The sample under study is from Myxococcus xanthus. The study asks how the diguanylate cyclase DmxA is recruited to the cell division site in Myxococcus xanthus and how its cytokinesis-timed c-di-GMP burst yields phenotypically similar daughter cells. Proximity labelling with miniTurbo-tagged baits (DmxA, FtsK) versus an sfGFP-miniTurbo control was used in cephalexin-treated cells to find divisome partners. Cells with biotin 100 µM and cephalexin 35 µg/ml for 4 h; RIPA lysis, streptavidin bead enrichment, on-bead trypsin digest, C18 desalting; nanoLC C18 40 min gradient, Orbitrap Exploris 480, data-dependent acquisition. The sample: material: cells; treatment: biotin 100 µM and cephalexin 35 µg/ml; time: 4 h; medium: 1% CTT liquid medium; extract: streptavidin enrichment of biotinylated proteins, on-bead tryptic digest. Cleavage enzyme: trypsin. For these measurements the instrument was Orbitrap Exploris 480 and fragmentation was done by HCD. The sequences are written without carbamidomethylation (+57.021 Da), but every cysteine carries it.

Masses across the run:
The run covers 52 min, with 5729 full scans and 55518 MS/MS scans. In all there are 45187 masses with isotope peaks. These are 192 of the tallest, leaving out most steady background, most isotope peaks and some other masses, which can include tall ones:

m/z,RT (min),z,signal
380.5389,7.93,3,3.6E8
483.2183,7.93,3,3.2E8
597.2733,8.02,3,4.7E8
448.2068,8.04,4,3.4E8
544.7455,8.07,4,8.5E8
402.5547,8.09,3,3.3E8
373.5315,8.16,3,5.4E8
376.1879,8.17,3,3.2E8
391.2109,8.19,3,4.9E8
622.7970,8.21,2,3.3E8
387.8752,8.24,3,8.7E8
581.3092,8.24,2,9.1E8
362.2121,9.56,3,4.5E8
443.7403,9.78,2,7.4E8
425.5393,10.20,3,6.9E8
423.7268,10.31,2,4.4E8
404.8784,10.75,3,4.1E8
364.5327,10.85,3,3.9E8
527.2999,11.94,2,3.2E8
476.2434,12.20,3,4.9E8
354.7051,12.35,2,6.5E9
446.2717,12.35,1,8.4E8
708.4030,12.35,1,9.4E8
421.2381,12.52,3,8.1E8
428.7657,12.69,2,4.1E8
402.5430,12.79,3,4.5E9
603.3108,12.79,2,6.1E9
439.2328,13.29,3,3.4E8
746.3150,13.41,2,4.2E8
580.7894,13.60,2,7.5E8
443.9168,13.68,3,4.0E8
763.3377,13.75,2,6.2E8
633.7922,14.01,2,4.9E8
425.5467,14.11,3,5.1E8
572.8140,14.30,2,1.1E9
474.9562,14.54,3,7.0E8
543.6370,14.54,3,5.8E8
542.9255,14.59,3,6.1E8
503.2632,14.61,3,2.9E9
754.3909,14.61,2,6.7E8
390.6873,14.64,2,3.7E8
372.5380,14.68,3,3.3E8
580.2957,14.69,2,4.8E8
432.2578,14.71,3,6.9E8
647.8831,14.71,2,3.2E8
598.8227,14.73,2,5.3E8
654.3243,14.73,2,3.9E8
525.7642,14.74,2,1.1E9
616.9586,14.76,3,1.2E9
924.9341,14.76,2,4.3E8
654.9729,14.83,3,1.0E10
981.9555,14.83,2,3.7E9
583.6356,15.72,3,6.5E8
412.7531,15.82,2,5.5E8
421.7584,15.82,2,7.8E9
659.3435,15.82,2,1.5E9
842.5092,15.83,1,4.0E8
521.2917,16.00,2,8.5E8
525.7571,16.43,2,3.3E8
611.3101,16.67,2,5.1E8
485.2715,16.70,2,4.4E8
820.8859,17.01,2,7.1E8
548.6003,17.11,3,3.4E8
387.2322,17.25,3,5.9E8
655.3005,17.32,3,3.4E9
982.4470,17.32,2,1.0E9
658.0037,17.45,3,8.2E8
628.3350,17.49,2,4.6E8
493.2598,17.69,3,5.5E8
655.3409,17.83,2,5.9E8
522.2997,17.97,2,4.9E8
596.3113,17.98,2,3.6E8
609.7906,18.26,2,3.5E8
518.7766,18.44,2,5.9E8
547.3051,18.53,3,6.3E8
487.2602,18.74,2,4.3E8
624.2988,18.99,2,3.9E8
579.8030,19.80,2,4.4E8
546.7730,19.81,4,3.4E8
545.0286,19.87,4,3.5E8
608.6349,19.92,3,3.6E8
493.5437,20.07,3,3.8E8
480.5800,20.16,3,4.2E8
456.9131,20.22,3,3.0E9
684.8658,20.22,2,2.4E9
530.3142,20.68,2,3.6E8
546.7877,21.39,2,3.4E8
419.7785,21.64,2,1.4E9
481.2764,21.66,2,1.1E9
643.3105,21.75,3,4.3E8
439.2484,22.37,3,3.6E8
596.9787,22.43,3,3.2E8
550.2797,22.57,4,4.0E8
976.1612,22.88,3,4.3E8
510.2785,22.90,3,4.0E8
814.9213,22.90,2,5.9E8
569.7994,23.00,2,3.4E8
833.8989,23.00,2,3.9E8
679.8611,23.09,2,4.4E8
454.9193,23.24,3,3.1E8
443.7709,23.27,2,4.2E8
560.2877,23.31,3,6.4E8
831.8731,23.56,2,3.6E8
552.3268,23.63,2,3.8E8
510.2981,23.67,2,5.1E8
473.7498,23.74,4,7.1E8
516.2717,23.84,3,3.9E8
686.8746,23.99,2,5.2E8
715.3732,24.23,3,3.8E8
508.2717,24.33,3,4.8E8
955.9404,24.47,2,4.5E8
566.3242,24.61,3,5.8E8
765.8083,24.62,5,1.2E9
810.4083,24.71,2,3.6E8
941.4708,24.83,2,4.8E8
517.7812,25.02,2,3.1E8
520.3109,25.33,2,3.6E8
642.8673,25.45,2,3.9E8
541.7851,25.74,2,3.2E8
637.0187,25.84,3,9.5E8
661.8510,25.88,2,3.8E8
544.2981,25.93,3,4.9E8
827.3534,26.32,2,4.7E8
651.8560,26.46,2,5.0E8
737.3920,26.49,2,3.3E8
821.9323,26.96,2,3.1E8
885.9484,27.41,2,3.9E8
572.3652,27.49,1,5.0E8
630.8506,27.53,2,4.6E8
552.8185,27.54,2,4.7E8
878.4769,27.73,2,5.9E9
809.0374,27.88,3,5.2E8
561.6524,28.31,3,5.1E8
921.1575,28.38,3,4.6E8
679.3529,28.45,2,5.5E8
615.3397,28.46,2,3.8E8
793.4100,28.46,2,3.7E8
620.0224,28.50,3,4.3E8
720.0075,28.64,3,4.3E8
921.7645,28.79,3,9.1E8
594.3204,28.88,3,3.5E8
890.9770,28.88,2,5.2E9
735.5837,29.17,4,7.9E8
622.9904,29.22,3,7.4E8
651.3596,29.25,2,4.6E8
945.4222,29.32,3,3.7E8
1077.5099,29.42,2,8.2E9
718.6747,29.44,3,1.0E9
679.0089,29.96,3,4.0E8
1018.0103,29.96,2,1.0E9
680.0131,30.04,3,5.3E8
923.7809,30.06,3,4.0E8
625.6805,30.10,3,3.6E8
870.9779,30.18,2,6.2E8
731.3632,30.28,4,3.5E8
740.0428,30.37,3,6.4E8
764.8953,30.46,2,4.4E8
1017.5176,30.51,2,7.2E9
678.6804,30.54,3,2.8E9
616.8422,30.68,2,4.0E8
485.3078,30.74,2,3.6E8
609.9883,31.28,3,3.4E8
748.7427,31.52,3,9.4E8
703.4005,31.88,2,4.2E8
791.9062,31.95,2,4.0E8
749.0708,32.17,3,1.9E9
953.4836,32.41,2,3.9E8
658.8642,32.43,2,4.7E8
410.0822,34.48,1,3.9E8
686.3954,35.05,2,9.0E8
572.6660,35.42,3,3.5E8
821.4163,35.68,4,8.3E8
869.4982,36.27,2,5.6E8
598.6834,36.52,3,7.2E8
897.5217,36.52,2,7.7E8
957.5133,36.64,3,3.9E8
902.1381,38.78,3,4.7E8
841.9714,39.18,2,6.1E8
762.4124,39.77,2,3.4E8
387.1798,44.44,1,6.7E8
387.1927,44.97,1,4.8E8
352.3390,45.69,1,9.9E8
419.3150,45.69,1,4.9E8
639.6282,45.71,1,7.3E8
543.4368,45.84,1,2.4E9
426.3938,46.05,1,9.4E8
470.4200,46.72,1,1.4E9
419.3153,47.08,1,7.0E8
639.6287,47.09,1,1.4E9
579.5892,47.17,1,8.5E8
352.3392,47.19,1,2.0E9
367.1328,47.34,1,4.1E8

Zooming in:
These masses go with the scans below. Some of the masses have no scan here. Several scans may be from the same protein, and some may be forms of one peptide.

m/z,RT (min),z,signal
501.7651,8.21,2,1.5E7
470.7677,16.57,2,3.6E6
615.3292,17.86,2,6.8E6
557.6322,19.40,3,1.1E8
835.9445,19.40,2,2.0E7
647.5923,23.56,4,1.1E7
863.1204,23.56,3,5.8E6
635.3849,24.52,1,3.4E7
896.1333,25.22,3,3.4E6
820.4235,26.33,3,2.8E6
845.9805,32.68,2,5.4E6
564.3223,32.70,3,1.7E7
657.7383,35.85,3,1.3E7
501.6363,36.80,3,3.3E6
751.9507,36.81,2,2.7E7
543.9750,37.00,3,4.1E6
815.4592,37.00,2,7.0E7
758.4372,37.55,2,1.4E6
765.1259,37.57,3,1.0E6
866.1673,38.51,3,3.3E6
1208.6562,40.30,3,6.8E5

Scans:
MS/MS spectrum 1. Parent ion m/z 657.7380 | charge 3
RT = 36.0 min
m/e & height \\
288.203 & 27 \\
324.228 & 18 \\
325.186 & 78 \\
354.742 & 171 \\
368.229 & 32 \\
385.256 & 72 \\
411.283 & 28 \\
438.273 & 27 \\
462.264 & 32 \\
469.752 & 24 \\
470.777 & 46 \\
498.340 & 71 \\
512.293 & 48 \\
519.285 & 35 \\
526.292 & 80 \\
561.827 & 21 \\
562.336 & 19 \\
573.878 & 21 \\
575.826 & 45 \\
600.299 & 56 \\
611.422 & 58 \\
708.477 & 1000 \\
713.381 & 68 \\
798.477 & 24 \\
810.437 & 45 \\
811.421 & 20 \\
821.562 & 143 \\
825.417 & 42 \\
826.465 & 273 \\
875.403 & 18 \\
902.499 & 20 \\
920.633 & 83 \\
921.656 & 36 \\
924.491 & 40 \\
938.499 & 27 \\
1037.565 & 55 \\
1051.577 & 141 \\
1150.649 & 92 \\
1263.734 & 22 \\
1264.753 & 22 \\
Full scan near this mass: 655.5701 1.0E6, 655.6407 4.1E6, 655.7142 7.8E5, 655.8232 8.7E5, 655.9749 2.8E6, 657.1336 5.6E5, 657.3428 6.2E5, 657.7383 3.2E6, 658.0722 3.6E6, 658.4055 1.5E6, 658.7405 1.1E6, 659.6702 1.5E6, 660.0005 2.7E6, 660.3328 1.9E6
ID: LINKEDIPQVLPILPLR (99%)
Annotated peaks: 288.203 = y2 | 385.256 = y3 | 498.340 = y4 | 611.422 = y5 | 708.477 = y6 | 354.742 = y6^2 | 821.562 = y7 | 411.283 = y7^2 | 920.633 = y8 | 713.381 = b6 | 826.465 = b7 | 462.264 = b8^2 | 1051.577 = b9 | 526.292 = b9^2 | 1150.649 = b10 | 575.826 = b10^2 | 1263.734 = b11 | 368.229 = y3-NH3 | 798.477 = a7 | 324.228 = int. LPI | 325.186 = int. PQV | 438.273 = int. IPQV

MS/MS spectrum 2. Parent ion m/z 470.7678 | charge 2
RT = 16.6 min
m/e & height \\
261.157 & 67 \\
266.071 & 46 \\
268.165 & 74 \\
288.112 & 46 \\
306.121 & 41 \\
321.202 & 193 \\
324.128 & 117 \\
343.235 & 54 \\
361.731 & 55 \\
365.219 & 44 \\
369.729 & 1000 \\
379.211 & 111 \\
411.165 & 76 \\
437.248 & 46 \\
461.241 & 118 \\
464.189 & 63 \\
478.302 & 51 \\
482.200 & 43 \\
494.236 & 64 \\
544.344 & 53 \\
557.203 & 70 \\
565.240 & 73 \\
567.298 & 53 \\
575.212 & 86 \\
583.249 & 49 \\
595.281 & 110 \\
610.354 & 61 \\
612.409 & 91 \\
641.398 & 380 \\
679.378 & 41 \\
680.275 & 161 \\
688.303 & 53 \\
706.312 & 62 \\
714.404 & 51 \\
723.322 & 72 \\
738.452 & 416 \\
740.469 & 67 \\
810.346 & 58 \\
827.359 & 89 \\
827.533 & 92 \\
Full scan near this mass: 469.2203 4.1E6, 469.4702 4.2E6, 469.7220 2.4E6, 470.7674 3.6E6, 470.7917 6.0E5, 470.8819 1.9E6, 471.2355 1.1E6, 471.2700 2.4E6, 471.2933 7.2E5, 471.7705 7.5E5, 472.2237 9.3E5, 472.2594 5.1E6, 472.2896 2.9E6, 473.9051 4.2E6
ID: MAPPGLINK (99%)
Annotated peaks: 261.157 = y2 | 544.344 = y5 | 641.398 = y6 | 321.202 = y6^2 | 738.452 = y7 | 369.729 = y7^2 | 567.298 = b6 | 268.165 = int. PGL | 365.219 = int. PPGL | 478.302 = int. PPGLI

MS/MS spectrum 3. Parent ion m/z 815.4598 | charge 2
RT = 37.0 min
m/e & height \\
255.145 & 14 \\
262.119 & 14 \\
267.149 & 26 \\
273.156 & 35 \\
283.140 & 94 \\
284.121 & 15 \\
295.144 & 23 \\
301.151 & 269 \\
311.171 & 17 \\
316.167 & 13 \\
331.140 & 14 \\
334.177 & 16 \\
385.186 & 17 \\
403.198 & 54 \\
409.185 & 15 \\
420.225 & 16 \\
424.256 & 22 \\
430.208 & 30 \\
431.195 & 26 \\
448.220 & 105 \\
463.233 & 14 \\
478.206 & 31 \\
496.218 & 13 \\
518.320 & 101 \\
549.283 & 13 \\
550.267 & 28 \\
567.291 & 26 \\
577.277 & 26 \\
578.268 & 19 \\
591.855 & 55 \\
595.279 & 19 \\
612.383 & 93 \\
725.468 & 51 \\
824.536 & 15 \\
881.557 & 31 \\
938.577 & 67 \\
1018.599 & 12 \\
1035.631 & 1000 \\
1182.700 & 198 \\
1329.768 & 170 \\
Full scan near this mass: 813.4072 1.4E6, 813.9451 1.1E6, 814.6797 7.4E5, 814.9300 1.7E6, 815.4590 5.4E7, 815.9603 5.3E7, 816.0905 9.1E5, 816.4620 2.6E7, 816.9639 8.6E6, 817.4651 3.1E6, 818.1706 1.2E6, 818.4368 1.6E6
ID: NSVFFPGGVLPLAVGR (99%)
Annotated peaks: 612.383 = y6 | 725.468 = y7 | 824.536 = y8 | 881.557 = y9 | 938.577 = y10 | 1035.631 = y11 | 518.320 = y11^2 | 1182.700 = y12 | 591.855 = y12^2 | 1329.768 = y13 | 301.151 = b3 | 448.220 = b4 | 1018.599 = y11-NH3 | 283.140 = b3-H2O | 284.121 = b3-NH3 | 430.208 = b4-H2O | 431.195 = b4-NH3 | 577.277 = b5-H2O | 273.156 = a3 | 420.225 = a4 | 267.149 = int. FF-CO | 295.144 = int. FF | 311.171 = int. PGGV | 316.167 = int. SVF-H2O | 334.177 = int. SVF | 424.256 = int. PGGVL

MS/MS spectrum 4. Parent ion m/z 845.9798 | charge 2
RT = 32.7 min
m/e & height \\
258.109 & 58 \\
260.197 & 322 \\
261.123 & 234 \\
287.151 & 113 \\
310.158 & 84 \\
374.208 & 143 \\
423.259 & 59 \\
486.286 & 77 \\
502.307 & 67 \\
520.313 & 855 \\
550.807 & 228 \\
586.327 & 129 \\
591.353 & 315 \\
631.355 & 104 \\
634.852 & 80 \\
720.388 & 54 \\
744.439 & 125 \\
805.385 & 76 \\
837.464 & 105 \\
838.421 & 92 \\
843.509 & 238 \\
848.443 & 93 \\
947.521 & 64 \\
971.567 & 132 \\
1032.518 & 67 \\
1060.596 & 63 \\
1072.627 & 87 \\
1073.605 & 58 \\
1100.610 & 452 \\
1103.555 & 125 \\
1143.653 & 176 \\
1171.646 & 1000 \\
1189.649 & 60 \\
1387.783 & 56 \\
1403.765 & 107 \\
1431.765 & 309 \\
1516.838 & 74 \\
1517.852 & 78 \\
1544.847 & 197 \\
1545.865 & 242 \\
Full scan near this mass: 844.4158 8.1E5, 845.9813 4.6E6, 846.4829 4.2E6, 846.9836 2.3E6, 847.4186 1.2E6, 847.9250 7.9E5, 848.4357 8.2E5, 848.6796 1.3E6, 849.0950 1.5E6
ID: FRVVELVQEAPYLK (99%)
Annotated peaks: 260.197 = y2 | 423.259 = y3 | 520.313 = y4 | 591.353 = y5 | 720.388 = y6 | 848.443 = y7 | 947.521 = y8 | 1060.596 = y9 | 1189.649 = y10 | 1387.783 = y12 | 631.355 = b5 | 744.439 = b6 | 843.509 = b7 | 971.567 = b8 | 486.286 = b8^2 | 1100.610 = b9 | 550.807 = b9^2 | 1171.646 = b10 | 586.327 = b10^2 | 634.852 = b11^2 | 1431.765 = b12 | 1544.847 = b13 | 287.151 = b2-NH3 | 1143.653 = a10 | 1403.765 = a12 | 837.464 = precursor-NH3^2 | 258.109 = int. QE | 261.123 = int. PY | 374.208 = int. PYL

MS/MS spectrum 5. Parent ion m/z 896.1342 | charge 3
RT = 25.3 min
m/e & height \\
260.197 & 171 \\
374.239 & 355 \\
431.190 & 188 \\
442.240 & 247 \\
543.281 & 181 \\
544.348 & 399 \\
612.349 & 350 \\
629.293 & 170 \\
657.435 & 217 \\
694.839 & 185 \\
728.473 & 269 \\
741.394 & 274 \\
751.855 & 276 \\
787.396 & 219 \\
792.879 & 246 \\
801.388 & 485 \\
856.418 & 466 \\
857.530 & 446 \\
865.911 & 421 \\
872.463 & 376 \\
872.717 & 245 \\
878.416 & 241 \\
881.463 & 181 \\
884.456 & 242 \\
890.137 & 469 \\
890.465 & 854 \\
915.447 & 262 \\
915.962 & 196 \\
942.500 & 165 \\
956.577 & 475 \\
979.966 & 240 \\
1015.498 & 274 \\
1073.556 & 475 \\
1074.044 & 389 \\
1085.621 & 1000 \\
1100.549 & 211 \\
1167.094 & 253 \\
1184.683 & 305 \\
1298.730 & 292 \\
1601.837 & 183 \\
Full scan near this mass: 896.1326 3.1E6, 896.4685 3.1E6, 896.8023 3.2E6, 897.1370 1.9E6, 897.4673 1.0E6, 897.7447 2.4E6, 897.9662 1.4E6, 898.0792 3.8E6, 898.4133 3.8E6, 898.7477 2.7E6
ID: ARVDAVEDKTSSENVEVEALGINLK (99%)
Annotated peaks: 260.197 = y2 | 374.239 = y3 | 544.348 = y5 | 657.435 = y6 | 728.473 = y7 | 956.577 = y9 | 1085.621 = y10 | 1184.683 = y11 | 1298.730 = y12 | 1601.837 = y15 | 787.396 = y22^3 | 442.240 = b4 | 612.349 = b6 | 741.394 = b7 | 856.418 = b8 | 543.281 = b10^2 | 694.839 = b13^2 | 751.855 = b14^2 | 801.388 = b15^2 | 865.911 = b16^2 | 915.447 = b17^2 | 979.966 = b18^2 | 1015.498 = b19^2 | 1100.549 = b21^2 | 792.879 = b15-NH3^2 | 890.137 = precursor-H2O^3 | 890.465 = precursor-NH3^3

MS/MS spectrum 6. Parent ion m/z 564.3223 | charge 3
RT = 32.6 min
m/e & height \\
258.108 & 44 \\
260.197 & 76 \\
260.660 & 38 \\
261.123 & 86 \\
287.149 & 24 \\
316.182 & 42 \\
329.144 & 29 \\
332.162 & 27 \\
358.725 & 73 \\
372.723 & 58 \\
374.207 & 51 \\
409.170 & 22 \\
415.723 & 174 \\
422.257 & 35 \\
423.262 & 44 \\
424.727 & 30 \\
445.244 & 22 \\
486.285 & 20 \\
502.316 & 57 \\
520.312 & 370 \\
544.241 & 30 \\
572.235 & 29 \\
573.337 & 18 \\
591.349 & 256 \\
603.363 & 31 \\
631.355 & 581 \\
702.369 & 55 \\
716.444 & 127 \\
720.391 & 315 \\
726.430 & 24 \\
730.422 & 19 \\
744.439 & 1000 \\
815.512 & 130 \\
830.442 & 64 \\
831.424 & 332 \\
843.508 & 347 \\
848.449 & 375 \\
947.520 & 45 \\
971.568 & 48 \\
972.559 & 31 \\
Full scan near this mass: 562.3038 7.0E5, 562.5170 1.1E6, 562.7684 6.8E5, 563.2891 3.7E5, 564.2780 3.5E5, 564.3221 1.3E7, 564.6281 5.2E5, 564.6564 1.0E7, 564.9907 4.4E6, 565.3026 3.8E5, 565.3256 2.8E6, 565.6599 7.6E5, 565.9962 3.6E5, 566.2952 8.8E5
Same neutral mass as scan 4, at another charge and at about the same time. Recurring here: scan 4's b8^2, y2, y3, y4, y5, y6, y7 and y8.
ID: FRVVELVQEAPYLK (99%)
Annotated peaks: 260.197 = y2 | 423.262 = y3 | 520.312 = y4 | 260.660 = y4^2 | 591.349 = y5 | 720.391 = y6 | 848.449 = y7 | 424.727 = y7^2 | 947.520 = y8 | 502.316 = b4 | 631.355 = b5 | 316.182 = b5^2 | 744.439 = b6 | 372.723 = b6^2 | 843.508 = b7 | 422.257 = b7^2 | 971.568 = b8 | 486.285 = b8^2 | 830.442 = y7-H2O | 831.424 = y7-NH3 | 415.723 = y7-H2O^2 | 287.149 = b2-NH3 | 726.430 = b6-H2O | 603.363 = a5 | 716.444 = a6 | 815.512 = a7 | 258.108 = int. QE | 261.123 = int. PY | 329.144 = int. QEA | 332.162 = int. APY | 374.207 = int. PYL | 445.244 = int. APYL

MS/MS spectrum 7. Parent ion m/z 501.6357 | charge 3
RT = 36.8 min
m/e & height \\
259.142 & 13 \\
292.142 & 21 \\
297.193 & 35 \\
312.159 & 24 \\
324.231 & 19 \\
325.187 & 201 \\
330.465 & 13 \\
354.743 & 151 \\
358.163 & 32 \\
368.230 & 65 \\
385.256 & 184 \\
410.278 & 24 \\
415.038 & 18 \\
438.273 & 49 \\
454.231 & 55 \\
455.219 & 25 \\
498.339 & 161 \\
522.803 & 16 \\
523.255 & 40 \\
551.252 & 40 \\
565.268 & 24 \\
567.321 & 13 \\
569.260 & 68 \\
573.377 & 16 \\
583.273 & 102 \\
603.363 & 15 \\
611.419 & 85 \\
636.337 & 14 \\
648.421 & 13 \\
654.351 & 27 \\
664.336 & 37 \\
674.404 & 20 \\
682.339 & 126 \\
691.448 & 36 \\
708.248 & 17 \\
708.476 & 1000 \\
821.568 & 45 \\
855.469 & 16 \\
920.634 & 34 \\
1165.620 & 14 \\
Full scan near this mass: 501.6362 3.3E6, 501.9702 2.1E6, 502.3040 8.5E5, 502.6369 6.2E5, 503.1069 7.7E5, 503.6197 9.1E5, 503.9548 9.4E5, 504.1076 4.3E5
Relative to scan 1, this peptide measures about 468.31 Da lighter. Recurring here: that scan's y3, y4, y5, y6, y6^2, y7 and y8. Shifted by that mass: that scan's b7 to 358.163 (b3 here), b9 to 583.273 (b5 here), b10 to 682.339 (b6 here).
ID: EDIPQVLPILPLR (99%)
Annotated peaks: 385.256 = y3 | 498.339 = y4 | 611.419 = y5 | 708.476 = y6 | 354.743 = y6^2 | 821.568 = y7 | 920.634 = y8 | 573.377 = y10^2 | 358.163 = b3 | 455.219 = b4 | 583.273 = b5 | 682.339 = b6 | 368.230 = y3-NH3 | 691.448 = y6-NH3 | 565.268 = b5-H2O | 664.336 = b6-H2O | 654.351 = a6 | 324.231 = int. LPI | 325.187 = int. PQV | 438.273 = int. IPQV | 454.231 = int. DIPQ

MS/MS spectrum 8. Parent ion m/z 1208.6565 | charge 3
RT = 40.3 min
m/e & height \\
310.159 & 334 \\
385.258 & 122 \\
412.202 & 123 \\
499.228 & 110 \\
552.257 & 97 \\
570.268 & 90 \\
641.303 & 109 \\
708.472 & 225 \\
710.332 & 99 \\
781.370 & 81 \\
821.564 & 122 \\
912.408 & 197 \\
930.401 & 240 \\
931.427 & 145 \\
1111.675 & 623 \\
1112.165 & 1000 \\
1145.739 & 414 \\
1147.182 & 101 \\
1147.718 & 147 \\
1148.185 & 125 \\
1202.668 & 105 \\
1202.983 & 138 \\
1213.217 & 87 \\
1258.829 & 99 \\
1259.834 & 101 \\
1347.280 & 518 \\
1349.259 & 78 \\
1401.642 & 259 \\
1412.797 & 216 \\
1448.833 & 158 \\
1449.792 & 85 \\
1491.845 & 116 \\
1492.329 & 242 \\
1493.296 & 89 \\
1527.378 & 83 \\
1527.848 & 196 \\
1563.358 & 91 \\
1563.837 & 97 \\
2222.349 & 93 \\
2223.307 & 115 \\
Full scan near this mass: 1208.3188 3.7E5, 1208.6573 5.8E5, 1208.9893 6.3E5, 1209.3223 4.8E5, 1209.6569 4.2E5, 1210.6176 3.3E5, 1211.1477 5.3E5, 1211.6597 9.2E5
ID: K[+226.0776]GSAASAMPTAMAPPGLINKEDIPQVLPILPLR at M+1 (40%)
Annotated peaks: 385.258 = y3 | 708.472 = y6 | 821.564 = y7 | 1145.739 = y10 | 1258.829 = y11 | 2222.349 = y20 | 1111.675 = y20^2 | 1147.182 = y21^2 | 1347.280 = y25^2 | 1412.797 = y26^2 | 1491.845 = y28^2 | 1527.378 = y29^2 | 412.202 = b2 | 499.228 = b3 | 570.268 = b4 | 641.303 = b5 | 930.401 = b8 | 1401.642 = b13 | 552.257 = b4-H2O | 710.332 = b6-H2O | 781.370 = b7-H2O | 912.408 = b8-H2O | 1202.668 = precursor-NH3^3 | 1259.834 = y11 13C

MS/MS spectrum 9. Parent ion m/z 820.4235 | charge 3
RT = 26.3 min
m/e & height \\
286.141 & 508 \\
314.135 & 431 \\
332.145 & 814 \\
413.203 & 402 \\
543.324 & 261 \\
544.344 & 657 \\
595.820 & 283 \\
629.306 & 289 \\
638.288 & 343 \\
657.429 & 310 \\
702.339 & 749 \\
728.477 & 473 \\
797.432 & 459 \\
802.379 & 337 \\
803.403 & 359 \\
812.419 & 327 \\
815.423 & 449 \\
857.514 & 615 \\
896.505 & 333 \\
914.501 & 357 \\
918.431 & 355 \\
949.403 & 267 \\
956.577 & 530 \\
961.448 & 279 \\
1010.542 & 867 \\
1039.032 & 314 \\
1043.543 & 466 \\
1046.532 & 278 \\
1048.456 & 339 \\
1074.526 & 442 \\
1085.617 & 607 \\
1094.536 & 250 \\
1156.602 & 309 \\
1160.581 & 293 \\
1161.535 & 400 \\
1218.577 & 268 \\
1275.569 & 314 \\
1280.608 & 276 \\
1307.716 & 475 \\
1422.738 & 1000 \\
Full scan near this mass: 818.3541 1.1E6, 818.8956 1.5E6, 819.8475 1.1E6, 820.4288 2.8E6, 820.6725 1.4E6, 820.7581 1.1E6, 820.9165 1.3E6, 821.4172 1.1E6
Against scan 5, the neutral mass is about 227.13 Da lighter. Shared peaks include that scan's y5, y6, y7, y9 and y10. Shifted by that mass, divided by the ion's charge: scan 5's b14^2 to 638.288 (b12^2 here).
ID: VDAVEDKTSSENVEVEALGINLK (90%)
Annotated peaks: 544.344 = y5 | 657.429 = y6 | 728.477 = y7 | 857.514 = y8 | 956.577 = y9 | 1085.617 = y10 | 543.324 = y10^2 | 286.141 = b3 | 1161.535 = b11 | 1275.569 = b12 | 638.288 = b12^2

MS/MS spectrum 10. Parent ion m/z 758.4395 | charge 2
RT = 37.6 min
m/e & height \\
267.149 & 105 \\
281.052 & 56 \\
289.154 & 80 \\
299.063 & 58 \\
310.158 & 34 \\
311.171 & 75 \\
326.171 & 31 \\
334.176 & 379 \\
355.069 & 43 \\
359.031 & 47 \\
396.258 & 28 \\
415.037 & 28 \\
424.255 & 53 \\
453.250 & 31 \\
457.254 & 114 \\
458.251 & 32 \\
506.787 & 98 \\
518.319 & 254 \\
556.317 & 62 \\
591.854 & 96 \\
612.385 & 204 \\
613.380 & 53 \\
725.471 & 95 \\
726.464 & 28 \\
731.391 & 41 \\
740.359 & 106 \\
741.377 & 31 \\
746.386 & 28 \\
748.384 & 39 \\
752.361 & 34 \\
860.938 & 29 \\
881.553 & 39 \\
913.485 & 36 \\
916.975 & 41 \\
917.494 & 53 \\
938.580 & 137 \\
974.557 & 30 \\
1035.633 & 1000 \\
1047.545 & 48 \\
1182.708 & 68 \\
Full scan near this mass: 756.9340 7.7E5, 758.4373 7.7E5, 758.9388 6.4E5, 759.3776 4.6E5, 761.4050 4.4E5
Compared with scan 3, this peptide measures about 114.04 Da lighter. Shared peaks include scan 3's y6, y7, y9, y10, y11, y11^2, y12 and y12^2. Moved by the same mass: that scan's b4 to 334.176 (b3 here).
ID: SVFFPGGVLPLAVGR (90%)
Annotated peaks: 612.385 = y6 | 725.471 = y7 | 881.553 = y9 | 938.580 = y10 | 1035.633 = y11 | 518.319 = y11^2 | 1182.708 = y12 | 591.854 = y12^2 | 334.176 = b3 | 311.171 = int. PGGV | 424.255 = int. PGGVL

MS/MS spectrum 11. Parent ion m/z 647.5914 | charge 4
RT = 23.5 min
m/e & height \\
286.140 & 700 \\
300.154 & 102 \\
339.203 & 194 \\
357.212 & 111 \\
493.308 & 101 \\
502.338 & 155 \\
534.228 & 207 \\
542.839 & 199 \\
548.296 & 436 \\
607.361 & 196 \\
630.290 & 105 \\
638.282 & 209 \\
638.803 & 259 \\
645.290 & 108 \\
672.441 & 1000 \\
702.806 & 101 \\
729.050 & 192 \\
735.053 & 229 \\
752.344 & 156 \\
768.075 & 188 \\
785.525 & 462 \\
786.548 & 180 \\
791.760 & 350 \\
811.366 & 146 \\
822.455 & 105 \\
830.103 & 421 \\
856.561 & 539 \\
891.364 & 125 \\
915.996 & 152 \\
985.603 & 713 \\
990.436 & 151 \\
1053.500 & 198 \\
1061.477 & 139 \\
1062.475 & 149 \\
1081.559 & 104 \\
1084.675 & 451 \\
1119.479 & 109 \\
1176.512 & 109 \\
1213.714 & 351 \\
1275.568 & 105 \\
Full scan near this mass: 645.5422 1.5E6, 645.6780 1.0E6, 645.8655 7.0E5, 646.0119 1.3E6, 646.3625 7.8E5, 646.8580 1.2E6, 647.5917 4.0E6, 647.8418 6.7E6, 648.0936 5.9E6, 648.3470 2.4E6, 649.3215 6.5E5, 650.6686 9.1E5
Relative to scan 9, this peptide measures about 128.09 Da heavier. Recurring here: scan 9's b3, b12 and b12^2. Moved by the same mass: scan 9's y5 to 672.441 (y6 here), y6 to 785.525 (y7 here), y7 to 856.561 (y8 here), y8 to 985.603 (y9 here), y9 to 1084.675 (y10 here).
ID: VDAVEDKTSSENVEVEALGINLKK (99%)
Annotated peaks: 502.338 = y4 | 672.441 = y6 | 785.525 = y7 | 856.561 = y8 | 985.603 = y9 | 493.308 = y9^2 | 1084.675 = y10 | 542.839 = y10^2 | 1213.714 = y11 | 607.361 = y11^2 | 915.996 = y17^2 | 735.053 = y20^3 | 768.075 = y21^3 | 791.760 = y22^3 | 830.103 = y23^3 | 286.140 = b3 | 1275.568 = b12 | 638.282 = b12^2 | 752.344 = b14^2 | 300.154 = int. AVE

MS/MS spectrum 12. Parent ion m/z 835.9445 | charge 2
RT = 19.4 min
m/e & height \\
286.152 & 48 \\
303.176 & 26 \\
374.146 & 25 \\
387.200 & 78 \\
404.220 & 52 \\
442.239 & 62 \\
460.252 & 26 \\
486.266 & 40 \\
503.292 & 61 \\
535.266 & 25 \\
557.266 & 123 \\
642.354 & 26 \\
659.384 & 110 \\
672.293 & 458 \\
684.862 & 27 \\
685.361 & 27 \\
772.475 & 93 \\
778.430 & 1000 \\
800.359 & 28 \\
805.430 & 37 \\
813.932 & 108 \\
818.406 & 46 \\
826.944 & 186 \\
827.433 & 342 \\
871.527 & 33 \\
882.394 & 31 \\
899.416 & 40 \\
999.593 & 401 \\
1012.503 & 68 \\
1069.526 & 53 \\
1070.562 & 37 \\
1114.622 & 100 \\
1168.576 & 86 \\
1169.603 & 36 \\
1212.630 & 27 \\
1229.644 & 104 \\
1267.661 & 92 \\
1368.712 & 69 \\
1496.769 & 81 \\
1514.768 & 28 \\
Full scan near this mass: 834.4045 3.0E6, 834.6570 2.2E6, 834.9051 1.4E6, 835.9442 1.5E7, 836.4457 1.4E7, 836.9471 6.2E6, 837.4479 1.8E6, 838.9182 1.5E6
ID: DAVRDDQVIGVVTQR (99%)
Annotated peaks: 303.176 = y2 | 404.220 = y3 | 503.292 = y4 | 659.384 = y6 | 871.527 = y8 | 999.593 = y9 | 1114.622 = y10 | 1229.644 = y11 | 778.430 = y14^2 | 442.239 = b4 | 557.266 = b5 | 672.293 = b6 | 800.359 = b7 | 899.416 = b8 | 1012.503 = b9 | 1069.526 = b10 | 535.266 = b10^2 | 1267.661 = b12 | 1368.712 = b13 | 684.862 = b13^2 | 1496.769 = b14 | 286.152 = y2-NH3 | 387.200 = y3-NH3 | 486.266 = y4-NH3 | 642.354 = y6-NH3 | 1212.630 = y11-NH3 | 882.394 = b8-NH3 | 826.944 = precursor-H2O^2 | 827.433 = precursor-NH3^2 | 685.361 = b13^2 13C

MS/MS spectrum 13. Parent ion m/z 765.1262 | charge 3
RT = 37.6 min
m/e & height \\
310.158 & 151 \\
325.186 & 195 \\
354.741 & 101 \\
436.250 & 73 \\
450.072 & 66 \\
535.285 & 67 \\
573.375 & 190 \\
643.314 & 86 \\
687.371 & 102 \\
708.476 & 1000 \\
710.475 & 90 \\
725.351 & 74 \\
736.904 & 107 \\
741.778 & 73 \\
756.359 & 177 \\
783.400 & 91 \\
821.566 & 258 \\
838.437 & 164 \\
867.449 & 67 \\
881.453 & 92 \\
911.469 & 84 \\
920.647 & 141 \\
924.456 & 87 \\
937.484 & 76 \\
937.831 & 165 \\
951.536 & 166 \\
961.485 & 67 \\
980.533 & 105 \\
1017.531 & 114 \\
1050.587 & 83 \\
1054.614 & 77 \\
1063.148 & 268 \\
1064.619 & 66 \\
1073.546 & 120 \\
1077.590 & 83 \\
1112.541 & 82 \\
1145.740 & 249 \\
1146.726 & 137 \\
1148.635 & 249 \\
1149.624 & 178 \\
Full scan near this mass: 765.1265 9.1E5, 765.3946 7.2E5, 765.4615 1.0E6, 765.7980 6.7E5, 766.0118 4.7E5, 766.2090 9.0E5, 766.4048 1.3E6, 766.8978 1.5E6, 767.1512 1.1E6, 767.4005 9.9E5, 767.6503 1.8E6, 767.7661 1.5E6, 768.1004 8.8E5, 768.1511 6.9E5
Against scan 1, this peptide measures about 322.16 Da heavier. Shared peaks include that scan's y6, y6^2, y7 and y8. Moved by the same mass, divided by the ion's charge: that scan's b7 to 1148.635 (b11 here), b9^2 to 687.371 (b13^2 here), b10^2 to 736.904 (b14^2 here).
ID: APPGLINKEDIPQVLPILPLR (90%)
Annotated peaks: 708.476 = y6 | 354.741 = y6^2 | 821.566 = y7 | 920.647 = y8 | 1145.740 = y10 | 573.375 = y10^2 | 1063.148 = y19^2 | 436.250 = b5 | 1148.635 = b11 | 687.371 = b13^2 | 736.904 = b14^2 | 1054.614 = y19-NH3^2 | 1017.531 = b10-H2O | 325.186 = int. PQV

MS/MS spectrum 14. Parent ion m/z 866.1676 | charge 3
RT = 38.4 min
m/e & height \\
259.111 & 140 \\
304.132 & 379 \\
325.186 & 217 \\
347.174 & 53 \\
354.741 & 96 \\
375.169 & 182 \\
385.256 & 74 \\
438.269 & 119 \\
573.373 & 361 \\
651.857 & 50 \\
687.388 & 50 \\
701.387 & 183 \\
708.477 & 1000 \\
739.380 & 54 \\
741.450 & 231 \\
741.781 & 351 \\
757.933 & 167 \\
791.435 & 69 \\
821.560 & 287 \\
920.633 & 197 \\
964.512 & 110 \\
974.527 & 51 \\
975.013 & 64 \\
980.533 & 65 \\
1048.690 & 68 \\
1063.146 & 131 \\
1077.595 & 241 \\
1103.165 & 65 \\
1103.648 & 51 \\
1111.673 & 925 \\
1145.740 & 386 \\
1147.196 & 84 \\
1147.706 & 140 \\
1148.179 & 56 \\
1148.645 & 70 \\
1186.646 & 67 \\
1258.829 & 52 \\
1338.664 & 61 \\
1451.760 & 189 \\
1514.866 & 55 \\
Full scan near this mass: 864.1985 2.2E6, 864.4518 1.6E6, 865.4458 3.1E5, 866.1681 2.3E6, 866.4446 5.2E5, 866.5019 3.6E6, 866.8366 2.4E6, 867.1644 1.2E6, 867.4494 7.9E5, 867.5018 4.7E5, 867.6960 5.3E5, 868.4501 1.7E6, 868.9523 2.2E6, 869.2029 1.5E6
Relative to scan 13, the neutral mass is about 303.12 Da heavier. Shared peaks include scan 13's y6, y6^2, y7, y8, y10, y10^2 and y19^2. Moved by the same mass: scan 13's b5 to 739.380 (b8 here), b11 to 1451.760 (b14 here).
ID: TAMAPPGLINKEDIPQVLPILPLR (90%)
Annotated peaks: 385.256 = y3 | 708.477 = y6 | 354.741 = y6^2 | 821.560 = y7 | 920.633 = y8 | 1048.690 = y9 | 1145.740 = y10 | 573.373 = y10^2 | 1258.829 = y11 | 1063.146 = y19^2 | 1111.673 = y20^2 | 1147.196 = y21^2 | 304.132 = b3 | 375.169 = b4 | 739.380 = b8 | 1338.664 = b13 | 1451.760 = b14 | 1103.165 = y20-NH3^2 | 347.174 = a4 | 325.186 = int. PQV | 438.269 = int. IPQV | 1147.706 = y21^2 13C

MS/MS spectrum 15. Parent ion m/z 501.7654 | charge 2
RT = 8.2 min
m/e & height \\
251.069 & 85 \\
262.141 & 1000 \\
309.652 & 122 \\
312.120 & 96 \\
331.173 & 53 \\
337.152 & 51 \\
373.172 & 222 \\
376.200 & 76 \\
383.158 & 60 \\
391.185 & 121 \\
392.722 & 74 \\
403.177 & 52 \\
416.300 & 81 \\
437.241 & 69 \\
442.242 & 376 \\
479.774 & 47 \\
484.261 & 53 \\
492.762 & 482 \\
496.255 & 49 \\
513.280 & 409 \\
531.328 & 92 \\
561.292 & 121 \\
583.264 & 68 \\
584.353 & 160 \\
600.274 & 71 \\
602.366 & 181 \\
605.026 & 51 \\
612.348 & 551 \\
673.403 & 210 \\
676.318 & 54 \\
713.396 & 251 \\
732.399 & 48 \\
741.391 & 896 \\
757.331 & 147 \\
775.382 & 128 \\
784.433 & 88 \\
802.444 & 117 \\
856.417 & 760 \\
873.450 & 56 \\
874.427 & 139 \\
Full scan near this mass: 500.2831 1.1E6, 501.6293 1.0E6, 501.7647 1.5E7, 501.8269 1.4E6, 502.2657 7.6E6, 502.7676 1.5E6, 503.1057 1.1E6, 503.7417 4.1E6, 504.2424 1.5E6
Compared with scan 5, the neutral mass is about 1683.86 Da lighter. Shared peaks include scan 5's b4, b6, b7 and b8.
ID: ARVDAVEDK (99%)
Annotated peaks: 262.141 = y2 | 391.185 = y3 | 561.292 = y5 | 676.318 = y6 | 775.382 = y7 | 442.242 = b4 | 513.280 = b5 | 612.348 = b6 | 741.391 = b7 | 856.417 = b8 | 373.172 = y3-H2O | 496.255 = b5-NH3 | 584.353 = a6 | 713.396 = a7 | 492.762 = precursor-H2O^2

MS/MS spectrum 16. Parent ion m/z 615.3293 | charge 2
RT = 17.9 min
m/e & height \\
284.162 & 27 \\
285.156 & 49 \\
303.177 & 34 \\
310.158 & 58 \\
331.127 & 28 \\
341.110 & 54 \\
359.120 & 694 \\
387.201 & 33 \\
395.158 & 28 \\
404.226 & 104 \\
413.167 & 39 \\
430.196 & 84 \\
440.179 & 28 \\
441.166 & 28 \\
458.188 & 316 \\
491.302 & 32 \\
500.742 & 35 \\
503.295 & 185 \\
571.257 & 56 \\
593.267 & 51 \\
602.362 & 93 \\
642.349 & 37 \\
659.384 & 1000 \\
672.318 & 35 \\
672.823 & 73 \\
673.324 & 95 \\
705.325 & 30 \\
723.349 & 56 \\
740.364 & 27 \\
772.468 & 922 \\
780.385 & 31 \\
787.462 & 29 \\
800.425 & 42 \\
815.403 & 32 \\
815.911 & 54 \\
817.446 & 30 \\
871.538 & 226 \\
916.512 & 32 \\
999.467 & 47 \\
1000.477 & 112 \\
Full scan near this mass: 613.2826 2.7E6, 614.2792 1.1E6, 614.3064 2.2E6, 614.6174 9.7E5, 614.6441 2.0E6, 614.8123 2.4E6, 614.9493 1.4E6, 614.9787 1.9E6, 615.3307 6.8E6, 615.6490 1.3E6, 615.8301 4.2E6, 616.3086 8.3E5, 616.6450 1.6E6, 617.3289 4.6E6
Compared with scan 12, this peptide measures about 441.23 Da lighter. The peaks in common include scan 12's y2, y3, y4, y6 and y8. Moved by the same mass: scan 12's b7 to 359.120 (b3 here), b8 to 458.188 (b4 here).
ID: DDQVIGVVTQR (99%)
Annotated peaks: 303.177 = y2 | 404.226 = y3 | 503.295 = y4 | 602.362 = y5 | 659.384 = y6 | 772.468 = y7 | 871.538 = y8 | 359.120 = b3 | 458.188 = b4 | 387.201 = y3-NH3 | 341.110 = b3-H2O | 440.179 = b4-H2O | 441.166 = b4-NH3 | 331.127 = a3 | 430.196 = a4

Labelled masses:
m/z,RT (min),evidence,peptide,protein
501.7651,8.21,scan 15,ARVDAVEDK,lon2
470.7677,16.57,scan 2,MAPPGLINK,lon2
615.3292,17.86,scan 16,DDQVIGVVTQR,lon2
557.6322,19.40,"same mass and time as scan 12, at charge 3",DAVRDDQVIGVVTQR,lon2
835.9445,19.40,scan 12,DAVRDDQVIGVVTQR,lon2
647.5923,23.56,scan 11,VDAVEDKTSSENVEVEALGINLKK,lon2
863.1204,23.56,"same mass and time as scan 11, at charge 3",VDAVEDKTSSENVEVEALGINLKK,lon2
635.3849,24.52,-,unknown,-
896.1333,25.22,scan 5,ARVDAVEDKTSSENVEVEALGINLK,lon2
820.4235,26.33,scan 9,VDAVEDKTSSENVEVEALGINLK,lon2
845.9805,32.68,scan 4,FRVVELVQEAPYLK,lon2
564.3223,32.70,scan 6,FRVVELVQEAPYLK,lon2
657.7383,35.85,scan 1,LINKEDIPQVLPILPLR,lon2
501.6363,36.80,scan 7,EDIPQVLPILPLR,lon2
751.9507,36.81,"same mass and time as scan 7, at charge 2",EDIPQVLPILPLR,lon2
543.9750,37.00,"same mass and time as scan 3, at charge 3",NSVFFPGGVLPLAVGR,lon2
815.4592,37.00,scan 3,NSVFFPGGVLPLAVGR,lon2
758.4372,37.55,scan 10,SVFFPGGVLPLAVGR,lon2
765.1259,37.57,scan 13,APPGLINKEDIPQVLPILPLR,lon2
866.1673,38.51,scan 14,TAMAPPGLINKEDIPQVLPILPLR,lon2
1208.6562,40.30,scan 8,K[+226.0776]GSAASAMPTAMAPPGLINKEDIPQVLPILPLR at M+1 (only a guess),"lon2, if the peptide is right"

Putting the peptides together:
- Scans 1, 2, 3, 4, 5, 6, 7, 9, 10, 11, 12, 13, 14, 15 and 16: 14 peptides of Lon protease 2 (lon2, P36774). These scans cover residues 16-55, 64-78 and 120-159 of its 827 residues. Scan 8 may belong here too.